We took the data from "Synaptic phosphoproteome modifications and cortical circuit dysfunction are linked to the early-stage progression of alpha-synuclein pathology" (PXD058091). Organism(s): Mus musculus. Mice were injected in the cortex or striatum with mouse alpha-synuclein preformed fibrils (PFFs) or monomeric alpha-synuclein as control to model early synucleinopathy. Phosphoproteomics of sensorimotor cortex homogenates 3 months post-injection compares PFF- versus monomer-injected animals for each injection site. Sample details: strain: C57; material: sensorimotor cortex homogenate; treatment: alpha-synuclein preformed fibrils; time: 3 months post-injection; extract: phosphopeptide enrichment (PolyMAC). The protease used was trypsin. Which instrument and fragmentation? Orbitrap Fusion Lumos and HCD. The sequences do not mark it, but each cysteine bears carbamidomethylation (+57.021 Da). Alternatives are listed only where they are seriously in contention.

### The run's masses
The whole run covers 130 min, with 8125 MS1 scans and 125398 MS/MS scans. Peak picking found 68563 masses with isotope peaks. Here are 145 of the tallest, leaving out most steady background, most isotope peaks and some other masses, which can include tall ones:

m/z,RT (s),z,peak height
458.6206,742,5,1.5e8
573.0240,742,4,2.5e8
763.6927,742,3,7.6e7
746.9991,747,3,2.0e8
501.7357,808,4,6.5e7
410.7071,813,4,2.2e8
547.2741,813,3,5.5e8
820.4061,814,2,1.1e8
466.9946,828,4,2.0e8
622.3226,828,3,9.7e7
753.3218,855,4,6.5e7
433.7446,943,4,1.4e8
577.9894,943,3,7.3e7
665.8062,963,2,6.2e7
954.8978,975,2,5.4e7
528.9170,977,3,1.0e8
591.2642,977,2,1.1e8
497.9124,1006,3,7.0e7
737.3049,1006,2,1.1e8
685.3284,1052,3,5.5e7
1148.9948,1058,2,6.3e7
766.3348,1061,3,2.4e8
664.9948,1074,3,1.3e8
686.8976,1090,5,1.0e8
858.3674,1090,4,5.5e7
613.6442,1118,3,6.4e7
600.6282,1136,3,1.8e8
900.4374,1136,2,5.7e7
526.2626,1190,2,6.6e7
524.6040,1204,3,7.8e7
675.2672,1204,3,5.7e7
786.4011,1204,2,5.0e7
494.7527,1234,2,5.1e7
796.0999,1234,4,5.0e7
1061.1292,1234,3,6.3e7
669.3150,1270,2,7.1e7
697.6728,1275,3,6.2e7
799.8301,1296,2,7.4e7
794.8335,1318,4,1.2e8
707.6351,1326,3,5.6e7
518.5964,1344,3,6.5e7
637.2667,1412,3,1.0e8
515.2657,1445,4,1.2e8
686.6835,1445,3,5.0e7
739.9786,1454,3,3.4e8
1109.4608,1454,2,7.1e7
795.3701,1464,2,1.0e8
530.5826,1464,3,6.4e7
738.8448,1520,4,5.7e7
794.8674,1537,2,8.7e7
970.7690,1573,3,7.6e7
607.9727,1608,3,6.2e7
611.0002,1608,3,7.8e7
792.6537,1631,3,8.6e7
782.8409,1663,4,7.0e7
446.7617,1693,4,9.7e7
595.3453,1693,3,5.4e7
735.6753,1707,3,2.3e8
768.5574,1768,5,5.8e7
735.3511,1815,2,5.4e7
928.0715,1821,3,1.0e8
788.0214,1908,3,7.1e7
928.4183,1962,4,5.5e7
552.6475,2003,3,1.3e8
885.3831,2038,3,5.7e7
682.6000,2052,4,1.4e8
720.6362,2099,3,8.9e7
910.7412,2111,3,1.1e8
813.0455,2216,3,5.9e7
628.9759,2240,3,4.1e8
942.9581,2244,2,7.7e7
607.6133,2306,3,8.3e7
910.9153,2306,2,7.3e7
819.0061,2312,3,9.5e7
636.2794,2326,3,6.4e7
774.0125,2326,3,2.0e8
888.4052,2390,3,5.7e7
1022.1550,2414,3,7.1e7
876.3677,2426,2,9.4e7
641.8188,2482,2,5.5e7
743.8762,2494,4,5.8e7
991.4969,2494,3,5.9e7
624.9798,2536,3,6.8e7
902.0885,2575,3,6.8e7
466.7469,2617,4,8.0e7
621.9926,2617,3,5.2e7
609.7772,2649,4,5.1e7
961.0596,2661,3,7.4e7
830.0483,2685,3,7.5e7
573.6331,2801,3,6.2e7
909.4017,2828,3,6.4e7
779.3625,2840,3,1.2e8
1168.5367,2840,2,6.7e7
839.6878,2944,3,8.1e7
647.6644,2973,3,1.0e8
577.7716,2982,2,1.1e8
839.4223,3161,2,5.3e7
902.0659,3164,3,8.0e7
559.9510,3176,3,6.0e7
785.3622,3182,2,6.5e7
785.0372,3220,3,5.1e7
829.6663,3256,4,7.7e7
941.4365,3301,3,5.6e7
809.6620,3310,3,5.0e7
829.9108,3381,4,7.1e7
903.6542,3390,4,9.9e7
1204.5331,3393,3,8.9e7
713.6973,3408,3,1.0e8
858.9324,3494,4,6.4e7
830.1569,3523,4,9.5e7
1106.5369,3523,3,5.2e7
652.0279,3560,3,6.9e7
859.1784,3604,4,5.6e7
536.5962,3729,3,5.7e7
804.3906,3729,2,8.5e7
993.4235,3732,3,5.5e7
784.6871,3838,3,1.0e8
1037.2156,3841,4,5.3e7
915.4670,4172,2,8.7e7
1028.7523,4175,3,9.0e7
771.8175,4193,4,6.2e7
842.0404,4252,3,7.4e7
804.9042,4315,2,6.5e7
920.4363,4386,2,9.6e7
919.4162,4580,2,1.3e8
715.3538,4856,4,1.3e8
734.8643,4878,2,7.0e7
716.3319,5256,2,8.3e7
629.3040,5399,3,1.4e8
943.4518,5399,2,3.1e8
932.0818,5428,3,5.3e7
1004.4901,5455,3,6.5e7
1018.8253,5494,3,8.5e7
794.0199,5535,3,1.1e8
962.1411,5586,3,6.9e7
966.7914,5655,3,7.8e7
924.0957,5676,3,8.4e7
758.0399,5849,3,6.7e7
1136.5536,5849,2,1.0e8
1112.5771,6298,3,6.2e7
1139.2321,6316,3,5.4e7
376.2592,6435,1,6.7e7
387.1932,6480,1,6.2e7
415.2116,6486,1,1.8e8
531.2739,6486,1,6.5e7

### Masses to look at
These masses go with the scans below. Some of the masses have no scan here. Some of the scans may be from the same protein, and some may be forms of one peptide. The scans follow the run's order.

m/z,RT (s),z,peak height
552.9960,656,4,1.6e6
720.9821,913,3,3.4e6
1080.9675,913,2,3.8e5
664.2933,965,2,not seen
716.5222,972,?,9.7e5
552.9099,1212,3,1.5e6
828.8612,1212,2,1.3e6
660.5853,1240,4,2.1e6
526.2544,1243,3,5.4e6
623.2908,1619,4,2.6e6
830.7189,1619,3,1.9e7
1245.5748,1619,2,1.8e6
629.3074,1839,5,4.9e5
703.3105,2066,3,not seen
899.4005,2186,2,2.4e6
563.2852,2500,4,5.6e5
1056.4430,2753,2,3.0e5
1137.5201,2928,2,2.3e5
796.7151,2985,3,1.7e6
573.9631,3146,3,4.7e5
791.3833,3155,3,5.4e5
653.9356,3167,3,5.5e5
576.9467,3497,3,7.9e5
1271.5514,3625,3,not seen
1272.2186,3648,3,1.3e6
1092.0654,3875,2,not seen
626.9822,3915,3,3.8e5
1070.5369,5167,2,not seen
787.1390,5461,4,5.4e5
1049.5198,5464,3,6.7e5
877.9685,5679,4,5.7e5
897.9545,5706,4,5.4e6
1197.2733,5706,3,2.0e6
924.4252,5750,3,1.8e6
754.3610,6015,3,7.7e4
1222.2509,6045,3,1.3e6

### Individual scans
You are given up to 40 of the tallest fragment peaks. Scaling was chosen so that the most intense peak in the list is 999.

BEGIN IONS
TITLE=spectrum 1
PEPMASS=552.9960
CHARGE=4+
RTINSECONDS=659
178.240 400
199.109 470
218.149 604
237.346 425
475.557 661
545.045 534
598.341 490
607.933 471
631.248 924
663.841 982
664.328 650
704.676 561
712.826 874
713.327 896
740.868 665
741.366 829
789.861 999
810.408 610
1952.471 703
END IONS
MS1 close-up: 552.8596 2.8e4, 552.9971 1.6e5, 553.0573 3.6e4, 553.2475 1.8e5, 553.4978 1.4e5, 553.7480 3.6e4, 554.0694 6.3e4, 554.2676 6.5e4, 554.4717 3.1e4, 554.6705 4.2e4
Annotation: 218.15 (y2), 598.34 (y6), 810.41 (y8), 712.83 (y13^2+), 475.56 (y13^3+), 789.86 (y15^2+), 199.11 (b2), 631.25 (b6), 663.84 (y13-98^2+), 740.87 (y15-98^2+), 713.33 (y13^2+ isotope), 741.37 (y15-98^2+ isotope)
Rank 1: TPGCQSPGPGHRS[Phospho]PDSGHVAK
Confidence: 0.90

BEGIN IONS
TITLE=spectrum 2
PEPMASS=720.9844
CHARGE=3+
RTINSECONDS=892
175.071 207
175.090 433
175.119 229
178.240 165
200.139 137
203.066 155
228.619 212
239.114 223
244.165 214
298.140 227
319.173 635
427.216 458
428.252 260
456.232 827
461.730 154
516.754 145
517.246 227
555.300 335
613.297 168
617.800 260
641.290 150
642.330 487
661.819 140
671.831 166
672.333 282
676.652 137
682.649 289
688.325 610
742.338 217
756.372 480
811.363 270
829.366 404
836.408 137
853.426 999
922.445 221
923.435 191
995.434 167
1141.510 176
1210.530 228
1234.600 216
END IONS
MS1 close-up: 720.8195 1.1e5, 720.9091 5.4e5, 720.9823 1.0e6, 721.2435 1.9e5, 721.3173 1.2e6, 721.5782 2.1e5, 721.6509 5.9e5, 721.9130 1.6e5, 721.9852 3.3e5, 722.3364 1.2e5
Annotation: 175.12 (y1), 319.17 (y3), 456.23 (y4), 228.62 (y4^2+), 555.30 (y5), 642.33 (y6), 756.37 (y7), 853.43 (y8), 427.22 (y8^2+), 203.07 (b2), 641.29 (b6), 742.34 (b7), 829.37 (b8), 1141.51 (b11), 922.45 (y9-98), 461.73 (y9-98^2+), 1234.60 (y12-98), 617.80 (y12-98^2+), 298.14 (b3-18), 811.36 (b8-18), 995.43 (b10-18), 1210.53 (b12-98), 175.07 (a2), 613.30 (a6), 688.33 (p-98^3+), 239.11 (internal TH)
Rank 1: DSLSTHTSPSQS[Phospho]PNSVHGSR
Confidence: 0.98

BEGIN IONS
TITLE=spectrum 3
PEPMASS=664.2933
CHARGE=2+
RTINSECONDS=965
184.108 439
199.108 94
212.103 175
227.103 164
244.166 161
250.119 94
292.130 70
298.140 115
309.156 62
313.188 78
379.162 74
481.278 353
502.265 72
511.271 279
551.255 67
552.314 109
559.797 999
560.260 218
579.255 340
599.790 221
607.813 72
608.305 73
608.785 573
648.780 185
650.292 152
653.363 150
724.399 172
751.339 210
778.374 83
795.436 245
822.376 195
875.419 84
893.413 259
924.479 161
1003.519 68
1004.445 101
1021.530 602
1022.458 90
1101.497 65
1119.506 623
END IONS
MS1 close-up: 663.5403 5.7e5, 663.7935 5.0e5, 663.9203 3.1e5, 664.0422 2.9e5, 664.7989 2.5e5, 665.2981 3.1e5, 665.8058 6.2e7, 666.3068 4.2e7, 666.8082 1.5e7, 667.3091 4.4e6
Annotation: 244.17 (y2), 313.19 (y3-18)
Rank 1: GS[Phospho]DGSRSPTASPK selected as M+1
Confidence: 0.25
Other possibilities: GSDGSRS[Phospho]PTASPK selected as M+1 (prob. 0.15); GSDGSRSPTAS[Phospho]PK selected as M+1 (prob. 0.05); GSDGS[Phospho]RSPTASPK selected as M+1 (prob. 0.05)

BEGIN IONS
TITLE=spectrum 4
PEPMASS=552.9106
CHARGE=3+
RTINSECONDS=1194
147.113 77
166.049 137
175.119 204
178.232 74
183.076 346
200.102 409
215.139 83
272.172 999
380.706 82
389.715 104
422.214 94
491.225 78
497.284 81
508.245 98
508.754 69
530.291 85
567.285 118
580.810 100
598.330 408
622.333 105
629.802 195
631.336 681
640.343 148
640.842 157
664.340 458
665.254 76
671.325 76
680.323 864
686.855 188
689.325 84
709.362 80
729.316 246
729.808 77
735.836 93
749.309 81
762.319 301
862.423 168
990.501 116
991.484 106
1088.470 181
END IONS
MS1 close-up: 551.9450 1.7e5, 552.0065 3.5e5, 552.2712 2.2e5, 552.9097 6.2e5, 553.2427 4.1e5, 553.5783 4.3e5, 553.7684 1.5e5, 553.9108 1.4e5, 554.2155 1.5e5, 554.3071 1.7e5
Annotation: 175.12 (y1), 272.17 (y2), 762.32 (y6), 729.32 (y12^2+), 200.10 (b2), 567.29 (y5-98), 664.34 (y6-98), 629.80 (y11-98^2+), 680.32 (y12-98^2+), 183.08 (b2-17)
Rank 1: AQTTARVS[Phospho]PPES[Phospho]PR
Confidence: 0.85
Other possibilities: AQTT[Phospho]ARVSPPES[Phospho]PR (prob. 0.05)

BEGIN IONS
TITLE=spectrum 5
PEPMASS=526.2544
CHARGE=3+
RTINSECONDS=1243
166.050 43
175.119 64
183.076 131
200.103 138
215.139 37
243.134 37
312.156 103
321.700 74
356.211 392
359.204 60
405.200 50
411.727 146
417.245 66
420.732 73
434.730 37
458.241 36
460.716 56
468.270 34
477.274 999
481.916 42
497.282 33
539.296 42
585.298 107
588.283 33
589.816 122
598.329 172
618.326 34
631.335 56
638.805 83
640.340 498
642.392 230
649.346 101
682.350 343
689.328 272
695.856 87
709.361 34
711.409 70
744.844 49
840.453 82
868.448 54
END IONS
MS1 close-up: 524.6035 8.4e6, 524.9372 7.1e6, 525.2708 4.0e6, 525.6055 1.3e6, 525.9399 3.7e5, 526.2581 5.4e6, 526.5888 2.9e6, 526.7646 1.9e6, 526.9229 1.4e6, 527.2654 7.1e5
Relative to scan 4, the neutral mass is about 79.97 Da lighter. Recurring here: that scan's b2 and y1. Moved by the same mass, divided by the ion's charge: scan 4's y6 to 682.35, y12^2+ to 689.33.
Annotation: 175.12 (y1), 359.20 (y3), 585.30 (y5), 682.35 (y6), 588.28 (y10^2+), 638.81 (y11^2+), 689.33 (y12^2+), 200.10 (b2), 539.30 (y10-98^2+), 589.82 (y11-98^2+), 640.34 (y12-98^2+), 744.84 (y13-17^2+), 183.08 (b2-17)
Rank 1: AQTTARVS[Phospho]PPESPR
Confidence: 0.99

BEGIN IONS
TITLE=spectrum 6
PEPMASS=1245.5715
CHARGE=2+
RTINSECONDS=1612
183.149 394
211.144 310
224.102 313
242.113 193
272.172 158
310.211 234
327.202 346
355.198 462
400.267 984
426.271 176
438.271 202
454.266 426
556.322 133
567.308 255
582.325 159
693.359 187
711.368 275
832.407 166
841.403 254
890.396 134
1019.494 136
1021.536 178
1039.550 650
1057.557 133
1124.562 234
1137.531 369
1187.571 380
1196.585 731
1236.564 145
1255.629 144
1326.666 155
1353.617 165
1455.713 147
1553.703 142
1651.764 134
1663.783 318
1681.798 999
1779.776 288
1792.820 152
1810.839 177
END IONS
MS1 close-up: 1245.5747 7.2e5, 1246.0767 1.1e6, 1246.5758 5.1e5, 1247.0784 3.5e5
Annotation: 400.27 (y3), 1779.78 (y15), 890.40 (y15^2+), 242.11 (b3), 355.20 (b4), 454.27 (b5), 582.33 (b6), 711.37 (b7), 1353.62 (b13), 556.32 (y5-98), 1039.55 (y9-98), 1255.63 (y11-98), 1326.67 (y12-98), 1455.71 (y13-98), 1681.80 (y15-98), 841.40 (y15-98^2+), 1810.84 (y16-98), 1019.49 (y18-98^2+), 1124.56 (y20-98^2+), 224.10 (b3-18), 693.36 (b7-18), 327.20 (a4), 426.27 (a5), 1196.59 (p-98^2+), 1236.56 (p-18^2+), 183.15 (internal PI-28), 211.14 (internal PI), 310.21 (internal PIV), 438.27 (internal PIVQ)
Rank 1: GSPIVQEPEEASEPKEESS[Phospho]PRK
Confidence: 0.95

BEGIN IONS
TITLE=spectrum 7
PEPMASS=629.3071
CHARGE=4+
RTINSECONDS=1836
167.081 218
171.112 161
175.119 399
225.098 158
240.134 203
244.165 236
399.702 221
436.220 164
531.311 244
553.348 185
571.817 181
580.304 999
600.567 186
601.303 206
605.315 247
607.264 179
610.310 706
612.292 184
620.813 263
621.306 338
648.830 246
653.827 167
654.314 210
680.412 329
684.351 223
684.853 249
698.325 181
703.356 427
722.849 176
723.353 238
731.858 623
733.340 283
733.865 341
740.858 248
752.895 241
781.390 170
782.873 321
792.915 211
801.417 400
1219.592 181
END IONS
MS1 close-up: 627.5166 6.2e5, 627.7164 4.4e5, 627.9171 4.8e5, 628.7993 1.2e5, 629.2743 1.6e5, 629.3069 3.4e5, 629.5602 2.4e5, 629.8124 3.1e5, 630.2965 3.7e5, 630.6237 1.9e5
Annotation: 680.41 (y6), 1219.59 (y11), 610.31 (y11^2+), 703.36 (y13^2+), 752.90 (y14^2+), 801.42 (y15^2+), 601.30 (y11-18^2+), 792.92 (y15-17^2+), 240.13 (b2-17)
Rank 1: QKHSAPS[Phospho]PPVSVGSEEHPHSVLK
Confidence: 0.45
Other possibilities: QKHS[Phospho]APSPPVSVGSEEHPHSVLK (prob. 0.10)

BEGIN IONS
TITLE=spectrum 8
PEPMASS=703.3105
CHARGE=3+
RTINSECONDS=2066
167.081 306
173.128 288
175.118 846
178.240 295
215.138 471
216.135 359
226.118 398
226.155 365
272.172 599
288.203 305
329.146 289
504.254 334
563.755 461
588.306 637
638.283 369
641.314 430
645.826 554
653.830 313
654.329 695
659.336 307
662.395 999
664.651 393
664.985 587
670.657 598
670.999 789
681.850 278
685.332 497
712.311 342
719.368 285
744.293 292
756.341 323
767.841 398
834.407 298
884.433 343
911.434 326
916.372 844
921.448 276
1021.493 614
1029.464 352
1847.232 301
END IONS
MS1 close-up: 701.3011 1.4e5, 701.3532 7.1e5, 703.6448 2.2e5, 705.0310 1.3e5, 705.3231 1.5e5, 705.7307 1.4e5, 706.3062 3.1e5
Annotation: 175.12 (y1), 504.25 (y4), 641.31 (y5), 756.34 (y6), 916.37 (y7), 1029.46 (y8), 563.76 (y9^2+), 884.43 (b8-98), 215.14 (a2), 670.66 (p-98^3+)
Rank 1: ELSKEDLS[Phospho]PICDHSQNR
Confidence: 0.55
Other possibilities: ELS[Phospho]KEDLSPICDHSQNR (prob. 0.40)

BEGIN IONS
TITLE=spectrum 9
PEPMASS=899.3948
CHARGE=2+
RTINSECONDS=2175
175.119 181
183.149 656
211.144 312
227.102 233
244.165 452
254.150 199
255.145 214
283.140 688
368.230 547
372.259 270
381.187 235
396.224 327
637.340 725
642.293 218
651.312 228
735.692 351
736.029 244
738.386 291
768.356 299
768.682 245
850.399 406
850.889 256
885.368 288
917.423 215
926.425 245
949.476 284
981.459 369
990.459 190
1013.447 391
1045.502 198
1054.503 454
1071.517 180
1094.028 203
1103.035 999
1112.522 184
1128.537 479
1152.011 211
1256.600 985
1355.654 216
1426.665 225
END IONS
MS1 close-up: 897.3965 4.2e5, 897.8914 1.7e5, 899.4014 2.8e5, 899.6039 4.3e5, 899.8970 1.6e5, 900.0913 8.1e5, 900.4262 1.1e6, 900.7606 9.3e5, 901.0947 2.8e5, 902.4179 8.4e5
Annotation: 175.12 (y1), 637.34 (y5), 926.43 (y8), 1054.50 (y9), 850.40 (p-98^2+)
Rank 1: QSSLT[Phospho]FQSSDPEHVR
Confidence: 0.35
Other possibilities: QSS[Phospho]LTFQSSDPEHVR (prob. 0.30); QS[Phospho]SLTFQSSDPEHVR (prob. 0.20)

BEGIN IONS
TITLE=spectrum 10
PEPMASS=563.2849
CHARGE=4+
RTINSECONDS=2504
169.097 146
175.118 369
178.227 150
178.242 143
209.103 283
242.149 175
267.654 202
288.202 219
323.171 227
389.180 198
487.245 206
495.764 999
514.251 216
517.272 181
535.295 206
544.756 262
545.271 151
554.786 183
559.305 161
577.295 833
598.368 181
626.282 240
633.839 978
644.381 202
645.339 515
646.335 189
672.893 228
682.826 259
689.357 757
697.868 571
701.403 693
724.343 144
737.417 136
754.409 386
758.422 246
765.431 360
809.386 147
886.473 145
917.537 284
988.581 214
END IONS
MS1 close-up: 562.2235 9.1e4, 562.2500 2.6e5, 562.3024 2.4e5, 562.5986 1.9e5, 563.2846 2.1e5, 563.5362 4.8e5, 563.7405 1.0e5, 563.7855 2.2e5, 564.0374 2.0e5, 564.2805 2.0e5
Annotation: 175.12 (y1), 288.20 (y2), 544.76 (y8^2+), 626.28 (y9^2+), 682.83 (y10^2+), 517.27 (b5), 645.34 (b6), 323.17 (b6^2+), 758.42 (b7), 886.47 (b8), 495.76 (y8-98^2+), 577.30 (y9-98^2+), 633.84 (y10-98^2+), 697.87 (y11-98^2+), 754.41 (y12-98^2+), 169.10 (b4-17^2+), 242.15 (internal QL), 389.18 (internal PYQ)
Rank 1: AGKPYQLQIYPNERHS[Phospho]IR
Confidence: 0.90

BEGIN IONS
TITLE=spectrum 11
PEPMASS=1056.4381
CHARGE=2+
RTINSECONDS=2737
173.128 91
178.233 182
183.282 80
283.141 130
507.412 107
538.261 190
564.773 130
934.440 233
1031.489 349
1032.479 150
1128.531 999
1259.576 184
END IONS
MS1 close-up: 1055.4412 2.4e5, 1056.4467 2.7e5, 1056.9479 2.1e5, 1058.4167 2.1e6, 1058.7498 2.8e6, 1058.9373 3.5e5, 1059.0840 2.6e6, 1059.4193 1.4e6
Annotation: 538.26 (y4), 934.44 (y8), 1031.49 (y9), 1128.53 (y10), 564.77 (y10^2+), 1259.58 (y11), 283.14 (b3-98)
Rank 1: NVS[Phospho]AGTQDMPPPPSDYAER
Confidence: 0.70
Other possibilities: NVSAGT[Phospho]QDMPPPPSDYAER (prob. 0.20)

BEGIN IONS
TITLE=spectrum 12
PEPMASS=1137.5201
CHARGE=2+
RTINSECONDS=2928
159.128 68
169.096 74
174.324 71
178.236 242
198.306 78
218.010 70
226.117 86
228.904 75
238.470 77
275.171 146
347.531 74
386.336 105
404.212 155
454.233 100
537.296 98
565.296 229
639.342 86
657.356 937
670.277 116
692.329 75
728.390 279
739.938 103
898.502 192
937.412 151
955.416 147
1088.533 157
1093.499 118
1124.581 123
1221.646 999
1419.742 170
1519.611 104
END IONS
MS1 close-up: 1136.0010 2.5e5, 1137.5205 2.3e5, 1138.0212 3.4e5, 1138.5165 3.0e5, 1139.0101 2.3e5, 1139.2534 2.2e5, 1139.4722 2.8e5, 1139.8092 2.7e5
Annotation: 275.17 (y3), 404.21 (y4), 657.36 (y7), 728.39 (y8), 898.50 (y10), 1124.58 (y12), 1221.65 (y13), 1419.74 (y15), 639.34 (y7-18), 670.28 (b8-18), 955.42 (b11-98), 1088.53 (p-98^2+), 169.10 (internal AP), 226.12 (internal APG), 565.30 (internal PPEGLA)
Rank 1: SQGGGDSVS[Phospho]PTPPEGLAPGVEAGK
Confidence: 0.55
Other possibilities: SQGGGDS[Phospho]VSPTPPEGLAPGVEAGK (prob. 0.20); S[Phospho]QGGGDSVSPTPPEGLAPGVEAGK (prob. 0.10)

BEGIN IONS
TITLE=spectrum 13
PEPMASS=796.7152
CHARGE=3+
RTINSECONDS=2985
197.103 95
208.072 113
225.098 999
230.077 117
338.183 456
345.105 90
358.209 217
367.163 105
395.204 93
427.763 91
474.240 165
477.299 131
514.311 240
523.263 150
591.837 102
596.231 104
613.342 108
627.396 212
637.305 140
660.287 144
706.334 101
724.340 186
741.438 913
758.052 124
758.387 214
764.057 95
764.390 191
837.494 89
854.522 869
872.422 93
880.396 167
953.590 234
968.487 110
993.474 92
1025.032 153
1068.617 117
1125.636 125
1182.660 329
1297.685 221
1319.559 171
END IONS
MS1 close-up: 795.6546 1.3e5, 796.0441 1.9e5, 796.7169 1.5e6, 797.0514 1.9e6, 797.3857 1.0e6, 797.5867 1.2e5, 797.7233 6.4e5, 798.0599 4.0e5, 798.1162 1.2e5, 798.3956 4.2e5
Annotation: 358.21 (y3), 514.31 (y4), 627.40 (y5), 741.44 (y6), 854.52 (y7), 427.76 (y7^2+), 953.59 (y8), 477.30 (y8^2+), 1068.62 (y9), 1125.64 (y10), 1182.66 (y11), 591.84 (y11^2+), 1297.69 (y12), 225.10 (b2), 338.18 (b3), 395.20 (b4), 523.26 (b5), 637.31 (b6), 724.34 (b7), 837.49 (y7-17), 706.33 (b7-18), 880.40 (b9-98), 993.47 (b10-98), 197.10 (a2), 764.06 (p-98^3+), 230.08 (internal N[Deamidated]GG), 345.11 (internal N[Deamidated]GGD), 764.39 (p-98^3+ isotope)
Rank 1: SHLGQNSSS[Phospho]LN[Deamidated]GGDVINLRPNK
Confidence: 0.90

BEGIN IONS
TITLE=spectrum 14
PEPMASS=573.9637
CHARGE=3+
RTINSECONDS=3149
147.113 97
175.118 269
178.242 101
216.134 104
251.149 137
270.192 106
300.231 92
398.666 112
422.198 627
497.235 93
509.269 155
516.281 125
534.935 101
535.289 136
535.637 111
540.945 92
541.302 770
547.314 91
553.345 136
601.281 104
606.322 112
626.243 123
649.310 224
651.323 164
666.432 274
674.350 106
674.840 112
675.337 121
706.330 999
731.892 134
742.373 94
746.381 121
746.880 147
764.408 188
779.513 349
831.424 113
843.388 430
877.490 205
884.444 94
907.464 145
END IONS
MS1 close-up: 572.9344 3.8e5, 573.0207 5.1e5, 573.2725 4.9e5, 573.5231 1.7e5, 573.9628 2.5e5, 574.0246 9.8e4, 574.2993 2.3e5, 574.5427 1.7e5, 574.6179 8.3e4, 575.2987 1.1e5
Annotation: 175.12 (y1), 649.31 (y6), 706.33 (y7), 843.39 (y8), 422.20 (y8^2+), 270.19 (b2), 651.32 (b5), 764.41 (b6), 877.49 (b7), 553.35 (b5-98), 666.43 (b6-98), 779.51 (b7-98), 541.30 (p-98^3+), 251.15 (internal LH)
Rank 1: RLS[Phospho]TLILHGGGTVCR
Confidence: 0.75
Other possibilities: RLST[Phospho]LILHGGGTVCR (prob. 0.20)

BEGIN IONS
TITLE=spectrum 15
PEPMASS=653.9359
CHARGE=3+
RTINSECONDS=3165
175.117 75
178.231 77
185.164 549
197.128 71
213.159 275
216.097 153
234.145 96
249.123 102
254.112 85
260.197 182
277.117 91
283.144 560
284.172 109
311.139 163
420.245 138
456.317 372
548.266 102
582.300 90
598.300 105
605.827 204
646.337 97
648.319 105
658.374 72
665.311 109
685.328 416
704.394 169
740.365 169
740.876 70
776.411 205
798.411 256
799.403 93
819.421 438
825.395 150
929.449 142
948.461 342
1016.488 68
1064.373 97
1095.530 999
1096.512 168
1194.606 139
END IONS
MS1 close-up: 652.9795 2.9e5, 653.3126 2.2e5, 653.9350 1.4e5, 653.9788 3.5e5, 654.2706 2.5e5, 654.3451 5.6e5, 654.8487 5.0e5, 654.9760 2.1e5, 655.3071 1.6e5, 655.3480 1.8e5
Annotation: 284.17 (y2), 598.30 (y5), 685.33 (y6), 798.41 (y7), 929.45 (y8), 216.10 (b2), 1095.53 (y10-98), 548.27 (y10-98^2+), 648.32 (y12-98^2+), 740.37 (y14-98^2+)
Rank 1: TNS[Phospho]PSISPS[Phospho]MLSNAEHK
Confidence: 0.55
Other possibilities: TNS[Phospho]PSIS[Phospho]PSMLSNAEHK (prob. 0.40)
Another precursor seems to contribute: IVFEDGNISVSK, charge 2, m/z 654.35; its peaks: 213.16 (b2), 234.15 (y2), 420.25 (y4), 704.39 (y7), 819.42 (y8), 948.46 (y9), 1194.61 (y11)

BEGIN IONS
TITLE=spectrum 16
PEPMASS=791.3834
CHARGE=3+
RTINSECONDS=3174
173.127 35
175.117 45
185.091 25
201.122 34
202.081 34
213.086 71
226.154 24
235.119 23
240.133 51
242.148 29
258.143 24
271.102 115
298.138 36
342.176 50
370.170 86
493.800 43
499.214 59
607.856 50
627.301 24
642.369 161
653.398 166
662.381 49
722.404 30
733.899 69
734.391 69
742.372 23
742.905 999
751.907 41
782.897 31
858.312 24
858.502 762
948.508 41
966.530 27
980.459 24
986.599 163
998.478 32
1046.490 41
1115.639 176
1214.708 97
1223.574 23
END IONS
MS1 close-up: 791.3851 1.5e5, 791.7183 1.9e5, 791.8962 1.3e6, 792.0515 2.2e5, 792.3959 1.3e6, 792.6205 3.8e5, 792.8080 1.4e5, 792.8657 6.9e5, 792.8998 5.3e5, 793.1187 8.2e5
Annotation: 653.40 (y6), 1046.49 (y9), 242.15 (b3), 948.51 (y9-98)
Rank 1: GAISPDVESQDKVPDT[Phospho]PPAQLK
Confidence: 0.55
Other possibilities: GAIS[Phospho]PDVESQDKVPDTPPAQLK (prob. 0.05)

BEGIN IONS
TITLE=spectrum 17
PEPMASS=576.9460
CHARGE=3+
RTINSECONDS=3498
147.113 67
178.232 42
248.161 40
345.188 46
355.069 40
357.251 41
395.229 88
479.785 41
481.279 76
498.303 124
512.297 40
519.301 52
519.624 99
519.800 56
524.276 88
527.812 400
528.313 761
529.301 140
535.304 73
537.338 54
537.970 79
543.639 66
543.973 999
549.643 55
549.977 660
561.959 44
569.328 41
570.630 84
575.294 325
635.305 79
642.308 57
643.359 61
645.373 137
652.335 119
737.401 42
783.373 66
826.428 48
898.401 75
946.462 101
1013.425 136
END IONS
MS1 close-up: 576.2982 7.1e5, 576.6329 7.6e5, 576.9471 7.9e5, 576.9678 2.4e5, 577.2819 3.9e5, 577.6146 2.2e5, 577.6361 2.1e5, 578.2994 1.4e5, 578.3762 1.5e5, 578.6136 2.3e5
Annotation: 147.11 (y1), 248.16 (y2), 395.23 (y3), 524.28 (y4), 652.34 (y5), 783.37 (y6), 898.40 (y7), 1013.43 (y8), 498.30 (b4), 645.37 (b5), 946.46 (b8), 635.31 (y5-17), 481.28 (b4-17)
Rank 1: KQIQFADDMQEFTK
Confidence: 0.99

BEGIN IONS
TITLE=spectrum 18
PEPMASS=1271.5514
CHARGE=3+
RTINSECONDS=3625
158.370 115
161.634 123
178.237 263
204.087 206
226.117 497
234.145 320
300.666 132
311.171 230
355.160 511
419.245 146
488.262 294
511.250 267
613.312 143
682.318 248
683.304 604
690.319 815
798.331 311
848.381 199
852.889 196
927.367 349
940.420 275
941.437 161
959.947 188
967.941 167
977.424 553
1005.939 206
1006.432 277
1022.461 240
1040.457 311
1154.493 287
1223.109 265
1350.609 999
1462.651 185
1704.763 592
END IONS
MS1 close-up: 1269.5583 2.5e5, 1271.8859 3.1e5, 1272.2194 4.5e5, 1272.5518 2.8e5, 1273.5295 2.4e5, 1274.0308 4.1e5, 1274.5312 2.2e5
Annotation: 234.15 (y2), 511.25 (y4), 683.30 (y6), 798.33 (y7), 927.37 (y8), 1040.46 (y9), 1154.49 (y10), 1350.61 (y12), 1704.76 (y15), 852.89 (y15^2+), 419.25 (b3), 1022.46 (y9-18), 1462.65 (y13-17), 488.26 (b4-98), 690.32 (b6-98), 848.38 (b8-98), 977.42 (b9-98), 682.32 (b12-98^2+), 940.42 (b17-98^2+), 1005.94 (b18-98^2+), 226.12 (internal PQ), 311.17 (internal PVN), 355.16 (internal PQE), 1006.43 (b18-98^2+ isotope)
Rank 1: RYVS[Phospho]SDGTEKEEVTMQGMPQEPVNIEDGDNYSK
Confidence: 0.70
Other possibilities: RYVSS[Phospho]DGTEKEEVTMQGMPQEPVNIEDGDNYSK (prob. 0.25)

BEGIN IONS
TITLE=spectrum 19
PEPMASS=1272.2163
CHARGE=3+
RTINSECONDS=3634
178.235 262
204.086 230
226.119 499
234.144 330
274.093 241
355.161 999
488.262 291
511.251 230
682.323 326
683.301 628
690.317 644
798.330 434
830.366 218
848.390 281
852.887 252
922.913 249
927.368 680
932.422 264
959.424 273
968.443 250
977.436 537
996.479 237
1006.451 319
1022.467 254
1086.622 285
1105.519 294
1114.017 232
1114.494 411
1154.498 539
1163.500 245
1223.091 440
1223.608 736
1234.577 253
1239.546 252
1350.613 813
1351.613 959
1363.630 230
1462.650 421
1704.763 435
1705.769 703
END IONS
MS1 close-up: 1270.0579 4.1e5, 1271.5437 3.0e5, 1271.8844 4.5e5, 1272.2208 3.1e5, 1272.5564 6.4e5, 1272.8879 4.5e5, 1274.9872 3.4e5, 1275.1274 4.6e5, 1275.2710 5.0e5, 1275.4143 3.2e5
Annotation: 234.14 (y2), 511.25 (y4), 683.30 (y6), 798.33 (y7), 927.37 (y8), 1154.50 (y10), 1350.61 (y12), 1704.76 (y15), 852.89 (y15^2+), 488.26 (b4-98), 690.32 (b6-98), 848.39 (b8-98), 977.44 (b9-98), 1105.52 (b10-98), 1234.58 (b11-98), 226.12 (internal PQ), 355.16 (internal PQE), 1351.61 (y12 isotope), 1705.77 (y15 isotope)
Rank 1: RYVS[Phospho]SDGTEKEEVTMQGMPQEPVNIEDGDNYSK selected as M+2
Confidence: 0.60
Other possibilities: RYVSS[Phospho]DGTEKEEVTMQGMPQEPVNIEDGDNYSK selected as M+2 (prob. 0.25)

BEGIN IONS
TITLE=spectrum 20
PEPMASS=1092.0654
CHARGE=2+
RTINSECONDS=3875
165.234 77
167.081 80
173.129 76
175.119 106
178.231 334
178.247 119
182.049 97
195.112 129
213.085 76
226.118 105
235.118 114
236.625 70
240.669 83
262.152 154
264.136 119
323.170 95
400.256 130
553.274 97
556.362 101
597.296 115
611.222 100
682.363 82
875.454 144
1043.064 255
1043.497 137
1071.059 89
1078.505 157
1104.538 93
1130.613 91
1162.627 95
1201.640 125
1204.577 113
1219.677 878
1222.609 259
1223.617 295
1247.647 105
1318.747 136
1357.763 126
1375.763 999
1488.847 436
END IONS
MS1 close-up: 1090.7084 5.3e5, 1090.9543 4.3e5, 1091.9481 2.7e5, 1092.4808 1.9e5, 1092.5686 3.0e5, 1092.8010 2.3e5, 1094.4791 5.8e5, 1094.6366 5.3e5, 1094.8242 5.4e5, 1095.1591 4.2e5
Annotation: 400.26 (y4), 556.36 (y5), 1219.68 (y11), 1318.75 (y12), 1375.76 (y13), 1488.85 (y14), 1357.76 (y13-18), 597.30 (b6-98), 1043.06 (p-98^2+)
Rank 1: VNNS[Phospho]SLIGVGYTQTLRPGVK
Confidence: 0.70
Other possibilities: VNNSS[Phospho]LIGVGYTQTLRPGVK (prob. 0.20)

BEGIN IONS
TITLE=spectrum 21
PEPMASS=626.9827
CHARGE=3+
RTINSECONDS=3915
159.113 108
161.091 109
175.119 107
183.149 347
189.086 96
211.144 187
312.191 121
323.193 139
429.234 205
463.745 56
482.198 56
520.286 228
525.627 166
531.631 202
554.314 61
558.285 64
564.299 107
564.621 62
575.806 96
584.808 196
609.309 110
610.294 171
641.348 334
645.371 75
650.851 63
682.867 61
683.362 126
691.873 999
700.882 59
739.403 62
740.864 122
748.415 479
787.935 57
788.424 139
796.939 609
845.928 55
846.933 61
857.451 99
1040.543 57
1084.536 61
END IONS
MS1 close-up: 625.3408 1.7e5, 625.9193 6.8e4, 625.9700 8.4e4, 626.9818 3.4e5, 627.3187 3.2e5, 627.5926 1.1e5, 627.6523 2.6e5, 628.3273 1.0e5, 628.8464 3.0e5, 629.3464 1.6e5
Annotation: 175.12 (y1), 645.37 (y5), 323.19 (y5^2+), 857.45 (y7), 429.23 (y7^2+), 740.86 (y12^2+), 845.93 (y14^2+), 189.09 (b2), 463.75 (y8-98^2+), 520.29 (y9-98^2+), 584.81 (y10-98^2+), 641.35 (y11-98^2+), 691.87 (y12-98^2+), 748.42 (y13-98^2+), 796.94 (y14-98^2+), 161.09 (a2), 183.15 (internal PL-28), 211.14 (internal PL), 312.19 (internal TPL), 554.31 (internal PLTLE)
Rank 1: STPLTLEIS[Phospho]PDNSLRR
Confidence: 0.99

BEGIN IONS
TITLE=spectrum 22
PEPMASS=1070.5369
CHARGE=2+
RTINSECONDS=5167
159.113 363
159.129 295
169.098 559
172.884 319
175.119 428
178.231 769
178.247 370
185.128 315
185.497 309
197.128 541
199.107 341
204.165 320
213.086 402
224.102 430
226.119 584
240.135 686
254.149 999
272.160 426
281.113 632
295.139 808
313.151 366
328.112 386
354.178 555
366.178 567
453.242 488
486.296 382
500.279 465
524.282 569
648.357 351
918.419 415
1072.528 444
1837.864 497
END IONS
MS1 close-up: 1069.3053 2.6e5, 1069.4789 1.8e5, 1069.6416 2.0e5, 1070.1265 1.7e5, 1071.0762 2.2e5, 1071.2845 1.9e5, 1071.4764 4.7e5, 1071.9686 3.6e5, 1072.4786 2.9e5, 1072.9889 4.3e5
Annotation: nothing assigned
Rank 1: no peptide assigned

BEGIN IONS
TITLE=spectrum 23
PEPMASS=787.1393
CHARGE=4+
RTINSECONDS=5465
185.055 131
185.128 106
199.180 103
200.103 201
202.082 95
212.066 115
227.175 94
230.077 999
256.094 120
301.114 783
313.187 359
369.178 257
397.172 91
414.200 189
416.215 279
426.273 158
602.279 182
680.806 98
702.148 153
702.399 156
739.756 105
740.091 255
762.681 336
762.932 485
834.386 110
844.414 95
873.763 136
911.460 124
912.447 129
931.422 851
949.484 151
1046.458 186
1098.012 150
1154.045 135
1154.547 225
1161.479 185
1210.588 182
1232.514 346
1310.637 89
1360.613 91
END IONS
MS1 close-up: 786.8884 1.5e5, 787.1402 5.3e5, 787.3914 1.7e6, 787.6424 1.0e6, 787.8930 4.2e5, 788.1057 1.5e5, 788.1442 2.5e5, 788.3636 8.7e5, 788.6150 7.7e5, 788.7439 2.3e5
Annotation: 416.22 (y4), 602.28 (y6), 931.42 (y9), 1046.46 (y10), 1161.48 (y11), 1232.51 (y12), 1360.61 (y13), 680.81 (y13^2+), 1154.05 (y21^2+), 1210.59 (y22^2+), 873.76 (y24^3+), 911.46 (y25^3+), 230.08 (b2), 301.11 (b3), 414.20 (b4), 212.07 (b2-18), 397.17 (b4-17), 202.08 (a2), 185.13 (internal AL), 199.18 (internal LL-28), 200.10 (internal AQ), 227.18 (internal LL), 313.19 (internal LAQ), 426.27 (internal LLAQ), 1154.55 (y21^2+ isotope)
Rank 1: DNALLAQLIQDKLDAYKADDPTMGEGPDK
Confidence: 0.90

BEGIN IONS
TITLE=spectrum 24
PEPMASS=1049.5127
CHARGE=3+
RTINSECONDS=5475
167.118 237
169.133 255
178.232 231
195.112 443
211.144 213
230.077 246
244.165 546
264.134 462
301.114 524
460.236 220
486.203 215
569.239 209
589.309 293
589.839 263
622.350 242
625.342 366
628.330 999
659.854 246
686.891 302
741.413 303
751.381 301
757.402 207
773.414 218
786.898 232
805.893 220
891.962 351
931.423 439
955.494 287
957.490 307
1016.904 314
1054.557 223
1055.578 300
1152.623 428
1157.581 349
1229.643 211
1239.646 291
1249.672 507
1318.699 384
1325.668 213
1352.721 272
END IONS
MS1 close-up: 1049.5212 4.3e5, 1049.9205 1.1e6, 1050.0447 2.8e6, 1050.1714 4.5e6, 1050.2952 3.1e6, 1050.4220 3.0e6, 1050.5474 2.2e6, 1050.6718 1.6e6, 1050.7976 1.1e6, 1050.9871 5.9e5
Annotation: nothing assigned
Rank 1: no peptide assigned

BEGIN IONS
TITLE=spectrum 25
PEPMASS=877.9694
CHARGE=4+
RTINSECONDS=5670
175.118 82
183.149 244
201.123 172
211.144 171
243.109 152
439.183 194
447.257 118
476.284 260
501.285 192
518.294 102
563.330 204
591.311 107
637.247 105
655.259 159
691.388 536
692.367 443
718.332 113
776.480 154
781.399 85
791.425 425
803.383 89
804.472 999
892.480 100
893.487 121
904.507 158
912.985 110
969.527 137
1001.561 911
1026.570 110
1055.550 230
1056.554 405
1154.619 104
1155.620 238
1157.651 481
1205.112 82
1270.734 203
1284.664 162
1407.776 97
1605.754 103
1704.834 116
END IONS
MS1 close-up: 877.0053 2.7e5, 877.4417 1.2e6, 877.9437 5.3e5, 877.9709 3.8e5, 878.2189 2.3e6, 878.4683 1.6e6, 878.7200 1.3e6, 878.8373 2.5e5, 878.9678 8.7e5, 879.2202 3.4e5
Annotation: 175.12 (y1), 476.28 (y4), 591.31 (y5), 791.43 (y7), 904.51 (y8), 1001.56 (y9), 501.29 (y9^2+), 1157.65 (y11), 1270.73 (y12), 912.99 (y17^2+), 969.53 (y18^2+), 563.33 (b5), 691.39 (b6), 804.47 (b7), 1205.11 (b22^2+), 776.48 (a7), 183.15 (internal IP-28), 201.12 (internal VT), 211.14 (internal IP), 439.18 (internal PPED), 655.26 (internal PPEDSE)
Rank 1: LIQHAQIPPEDSEIITNMAHLGVPIVTDSTLR
Confidence: 0.99
Another precursor seems to contribute: DINQEVYNFLATAGAK, charge 2, m/z 877.44; its peaks: 447.26 (y5), 518.29 (y6), 1055.55 (y10), 1154.62 (y11)

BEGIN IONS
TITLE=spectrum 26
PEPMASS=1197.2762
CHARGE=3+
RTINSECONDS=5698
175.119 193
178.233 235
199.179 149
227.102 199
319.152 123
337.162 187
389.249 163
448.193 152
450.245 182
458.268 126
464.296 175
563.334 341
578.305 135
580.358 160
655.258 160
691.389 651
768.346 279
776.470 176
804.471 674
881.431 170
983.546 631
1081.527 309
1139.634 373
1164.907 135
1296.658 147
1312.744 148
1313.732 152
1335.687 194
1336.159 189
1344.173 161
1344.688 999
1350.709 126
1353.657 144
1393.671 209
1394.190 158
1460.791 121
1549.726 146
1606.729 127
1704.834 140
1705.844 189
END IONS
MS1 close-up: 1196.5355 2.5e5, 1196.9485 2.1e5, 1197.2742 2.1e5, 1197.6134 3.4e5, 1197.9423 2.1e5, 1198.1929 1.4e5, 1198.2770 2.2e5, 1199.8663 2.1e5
Annotation: 175.12 (y1), 389.25 (y3), 1081.53 (y9), 1350.71 (y12), 563.33 (b5), 691.39 (b6), 804.47 (b7), 458.27 (y4-98), 983.55 (y9-98), 1139.63 (y11-98), 1344.17 (y25-98^2+), 199.18 (a2), 227.10 (internal PE), 337.16 (internal QHA), 450.25 (internal IQHA), 655.26 (internal PPEDSE)
Rank 1: LIQHAQIPPEDSEIITNMAHLGVPIVTDS[Phospho]TLR selected as M+1
Confidence: 0.75
Other possibilities: LIQHAQIPPEDSEIITN[Deamidated]MAHLGVPIVT[Phospho]DSTLR (prob. 0.05)

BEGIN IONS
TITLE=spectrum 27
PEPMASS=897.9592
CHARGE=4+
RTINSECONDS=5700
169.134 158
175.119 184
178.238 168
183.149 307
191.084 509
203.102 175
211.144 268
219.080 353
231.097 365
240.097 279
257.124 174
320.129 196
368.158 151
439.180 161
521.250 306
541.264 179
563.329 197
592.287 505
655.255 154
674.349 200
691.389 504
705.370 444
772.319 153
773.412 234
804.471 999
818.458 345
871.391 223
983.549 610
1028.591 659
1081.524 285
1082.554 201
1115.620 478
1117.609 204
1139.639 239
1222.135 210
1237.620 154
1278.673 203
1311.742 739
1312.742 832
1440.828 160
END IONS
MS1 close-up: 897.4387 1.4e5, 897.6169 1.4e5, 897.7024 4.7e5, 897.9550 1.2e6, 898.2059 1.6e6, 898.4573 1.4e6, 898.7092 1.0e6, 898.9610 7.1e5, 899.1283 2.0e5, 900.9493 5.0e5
Annotation: 175.12 (y1), 772.32 (y6), 871.39 (y7), 1081.52 (y9), 541.26 (y9^2+), 1237.62 (y11), 563.33 (b5), 691.39 (b6), 804.47 (b7), 773.41 (y7-98), 983.55 (y9-98), 1139.64 (y11-98), 439.18 (internal PPED), 655.26 (internal PPEDSE)
Rank 1: LIQHAQIPPEDSEIITNMAHLGVPIVTDS[Phospho]TLR
Confidence: 0.45
Other possibilities: LIQHAQIPPEDSEIITNMAHLGVPIVT[Phospho]DSTLR (prob. 0.25); LIQHAQIPPEDSEIITNMAHLGVPIVTDST[Phospho]LR (prob. 0.20)

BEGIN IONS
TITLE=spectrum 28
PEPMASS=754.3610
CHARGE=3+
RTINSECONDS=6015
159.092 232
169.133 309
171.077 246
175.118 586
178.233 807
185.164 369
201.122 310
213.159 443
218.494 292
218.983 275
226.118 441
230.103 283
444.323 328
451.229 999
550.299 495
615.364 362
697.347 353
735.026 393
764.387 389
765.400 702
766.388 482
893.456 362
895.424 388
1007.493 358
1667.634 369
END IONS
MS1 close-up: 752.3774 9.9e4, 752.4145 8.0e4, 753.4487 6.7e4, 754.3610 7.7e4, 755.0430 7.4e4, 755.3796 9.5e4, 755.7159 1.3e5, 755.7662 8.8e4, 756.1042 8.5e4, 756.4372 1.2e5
Annotation: 175.12 (y1), 451.23 (y3), 226.12 (y3^2+), 550.30 (y4), 765.40 (y6), 893.46 (y7)
Rank 1: KTS[Phospho]LVIVESTDDQSQVFER
Confidence: 0.35
Other possibilities: KT[Phospho]SLVIVESTDDQSQVFER (prob. 0.25); KTSLVIVES[Phospho]TDDQSQVFER (prob. 0.15); KTSLVIVEST[Phospho]DDQSQVFER (prob. 0.10)

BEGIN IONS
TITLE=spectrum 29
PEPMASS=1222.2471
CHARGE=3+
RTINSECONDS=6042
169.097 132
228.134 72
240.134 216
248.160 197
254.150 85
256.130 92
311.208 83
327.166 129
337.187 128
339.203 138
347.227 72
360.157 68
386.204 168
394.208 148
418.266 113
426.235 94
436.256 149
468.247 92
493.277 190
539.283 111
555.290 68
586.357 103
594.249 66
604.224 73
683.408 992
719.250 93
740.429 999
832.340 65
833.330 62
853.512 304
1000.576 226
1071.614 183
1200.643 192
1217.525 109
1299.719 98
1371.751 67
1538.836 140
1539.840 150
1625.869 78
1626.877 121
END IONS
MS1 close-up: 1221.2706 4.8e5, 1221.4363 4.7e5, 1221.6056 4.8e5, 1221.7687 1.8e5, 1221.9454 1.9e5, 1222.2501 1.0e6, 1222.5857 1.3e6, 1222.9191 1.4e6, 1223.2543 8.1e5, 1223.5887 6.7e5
Annotation: 248.16 (y2), 347.23 (y3), 418.27 (y4), 586.36 (y6), 683.41 (y7), 740.43 (y8), 853.51 (y9), 1000.58 (y10), 1071.61 (y11), 1200.64 (y12), 1299.72 (y13), 1538.84 (y16), 1625.87 (y17), 386.20 (b4), 1217.53 (b11), 254.15 (b3-18), 169.10 (internal PA), 228.13 (internal LN), 240.13 (internal PAA), 256.13 (internal SPA), 327.17 (internal SPAA), 337.19 (internal PPAA), 339.20 (internal PAAV), 436.26 (internal PPAAV), 468.25 (internal PAAVE), 539.28 (internal PAAVEA), 604.22 (internal PFDED), 719.25 (internal PFDEDD), 1539.84 (y16 isotope), 1626.88 (y17 isotope)
Rank 1: ASLNPFDEDDLSS[Phospho]PTEGAISPAAVEAFLGPPAAVTK
Confidence: 0.60
Other possibilities: ASLNPFDEDDLSSPTEGAIS[Phospho]PAAVEAFLGPPAAVTK (prob. 0.10); ASLNPFDEDDLS[Phospho]SPTEGAISPAAVEAFLGPPAAVTK (prob. 0.10); ASLNPFDEDDLSSPT[Phospho]EGAISPAAVEAFLGPPAAVTK (prob. 0.05)

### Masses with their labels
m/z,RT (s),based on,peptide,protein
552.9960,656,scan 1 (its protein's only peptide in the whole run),TPGCQSPGPGHRS[Phospho]PDSGHVAK,Axin1 (rests on one peptide)
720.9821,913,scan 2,DSLSTHTSPSQS[Phospho]PNSVHGSR,Rbsn
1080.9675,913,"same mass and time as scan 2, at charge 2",DSLSTHTSPSQS[Phospho]PNSVHGSR,Rbsn
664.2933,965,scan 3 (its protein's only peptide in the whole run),GS[Phospho]DGSRSPTASPK selected as M+1 (only a guess),"Pdzrn3, if the peptide is right (rests on one peptide)"
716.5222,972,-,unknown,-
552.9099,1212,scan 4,AQTTARVS[Phospho]PPES[Phospho]PR (site uncertain),Rims1
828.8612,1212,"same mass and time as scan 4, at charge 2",AQTTARVS[Phospho]PPES[Phospho]PR (site uncertain),Rims1
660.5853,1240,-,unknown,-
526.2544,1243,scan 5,AQTTARVS[Phospho]PPESPR,Rims1
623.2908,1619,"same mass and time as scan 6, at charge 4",GSPIVQEPEEASEPKEESS[Phospho]PRK,Ank2
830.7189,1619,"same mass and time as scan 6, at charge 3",GSPIVQEPEEASEPKEESS[Phospho]PRK,Ank2
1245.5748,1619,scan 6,GSPIVQEPEEASEPKEESS[Phospho]PRK,Ank2
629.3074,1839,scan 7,QKHSAPS[Phospho]PPVSVGSEEHPHSVLK (only a guess),"Purg, if the peptide is right"
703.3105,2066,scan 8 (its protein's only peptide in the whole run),ELSKEDLS[Phospho]PICDHSQNR (site uncertain),Ptpn2 (rests on one peptide)
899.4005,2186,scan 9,QSSLT[Phospho]FQSSDPEHVR (site uncertain),Cobll1
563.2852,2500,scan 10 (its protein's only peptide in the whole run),AGKPYQLQIYPNERHS[Phospho]IR,Dpp9 (rests on one peptide)
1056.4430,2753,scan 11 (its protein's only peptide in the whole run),NVS[Phospho]AGTQDMPPPPSDYAER (site uncertain),Ocln (rests on one peptide)
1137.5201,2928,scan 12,SQGGGDSVS[Phospho]PTPPEGLAPGVEAGK (site uncertain),Abr
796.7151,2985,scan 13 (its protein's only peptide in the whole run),SHLGQNSSS[Phospho]LN[Deamidated]GGDVINLRPNK,Rab23 (rests on one peptide)
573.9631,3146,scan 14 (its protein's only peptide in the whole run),RLS[Phospho]TLILHGGGTVCR (site uncertain),Terf2ip (rests on one peptide)
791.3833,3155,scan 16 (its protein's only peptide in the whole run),GAISPDVESQDKVPDT[Phospho]PPAQLK (uncertain),"Fhod3, if the peptide is right (rests on one peptide)"
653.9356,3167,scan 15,TNS[Phospho]PSISPS[Phospho]MLSNAEHK (site uncertain),Atxn2
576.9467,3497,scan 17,KQIQFADDMQEFTK,Ahcyl1
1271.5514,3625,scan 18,RYVS[Phospho]SDGTEKEEVTMQGMPQEPVNIEDGDNYSK (site uncertain),Ank2
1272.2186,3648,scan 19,RYVS[Phospho]SDGTEKEEVTMQGMPQEPVNIEDGDNYSK selected as M+2 (site uncertain),Ank2
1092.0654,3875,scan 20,VNNS[Phospho]SLIGVGYTQTLRPGVK (site uncertain),Vdac2
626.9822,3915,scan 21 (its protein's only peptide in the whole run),STPLTLEIS[Phospho]PDNSLRR,Pdzrn3 (rests on one peptide)
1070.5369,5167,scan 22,unknown,-
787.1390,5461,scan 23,DNALLAQLIQDKLDAYKADDPTMGEGPDK,Stxbp1
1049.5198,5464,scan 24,unknown,-
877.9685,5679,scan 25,LIQHAQIPPEDSEIITNMAHLGVPIVTDSTLR,Stxbp1
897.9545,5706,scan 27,LIQHAQIPPEDSEIITNMAHLGVPIVTDS[Phospho]TLR (site uncertain),Stxbp1
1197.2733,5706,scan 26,LIQHAQIPPEDSEIITNMAHLGVPIVTDS[Phospho]TLR selected as M+1 (uncertain),"Stxbp1, if the peptide is right"
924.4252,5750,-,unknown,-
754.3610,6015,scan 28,KTS[Phospho]LVIVESTDDQSQVFER (site uncertain),Ank2
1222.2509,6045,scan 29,ASLNPFDEDDLSS[Phospho]PTEGAISPAAVEAFLGPPAAVTK (site uncertain),Rbsn

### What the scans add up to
- Scans 2 and 29: 2 peptides of Rabenosyn-5 (Rbsn, Q80Y56). These scans cover residues 207-226 and 623-658 of its 783 residues.
- Scans 6, 18, 19 and 28: 3 peptides of Ankyrin-2 (Ank2, Q8C8R3). These scans cover residues 3763-3802 and 3847-3879 of its 3898 residues.
- Scans 23, 25 and 27: 2 peptides of Syntaxin-binding protein 1 (Stxbp1, O08599). These scans cover residues 197-225 and 426-457 of its 594 residues. Scan 26 may belong here too.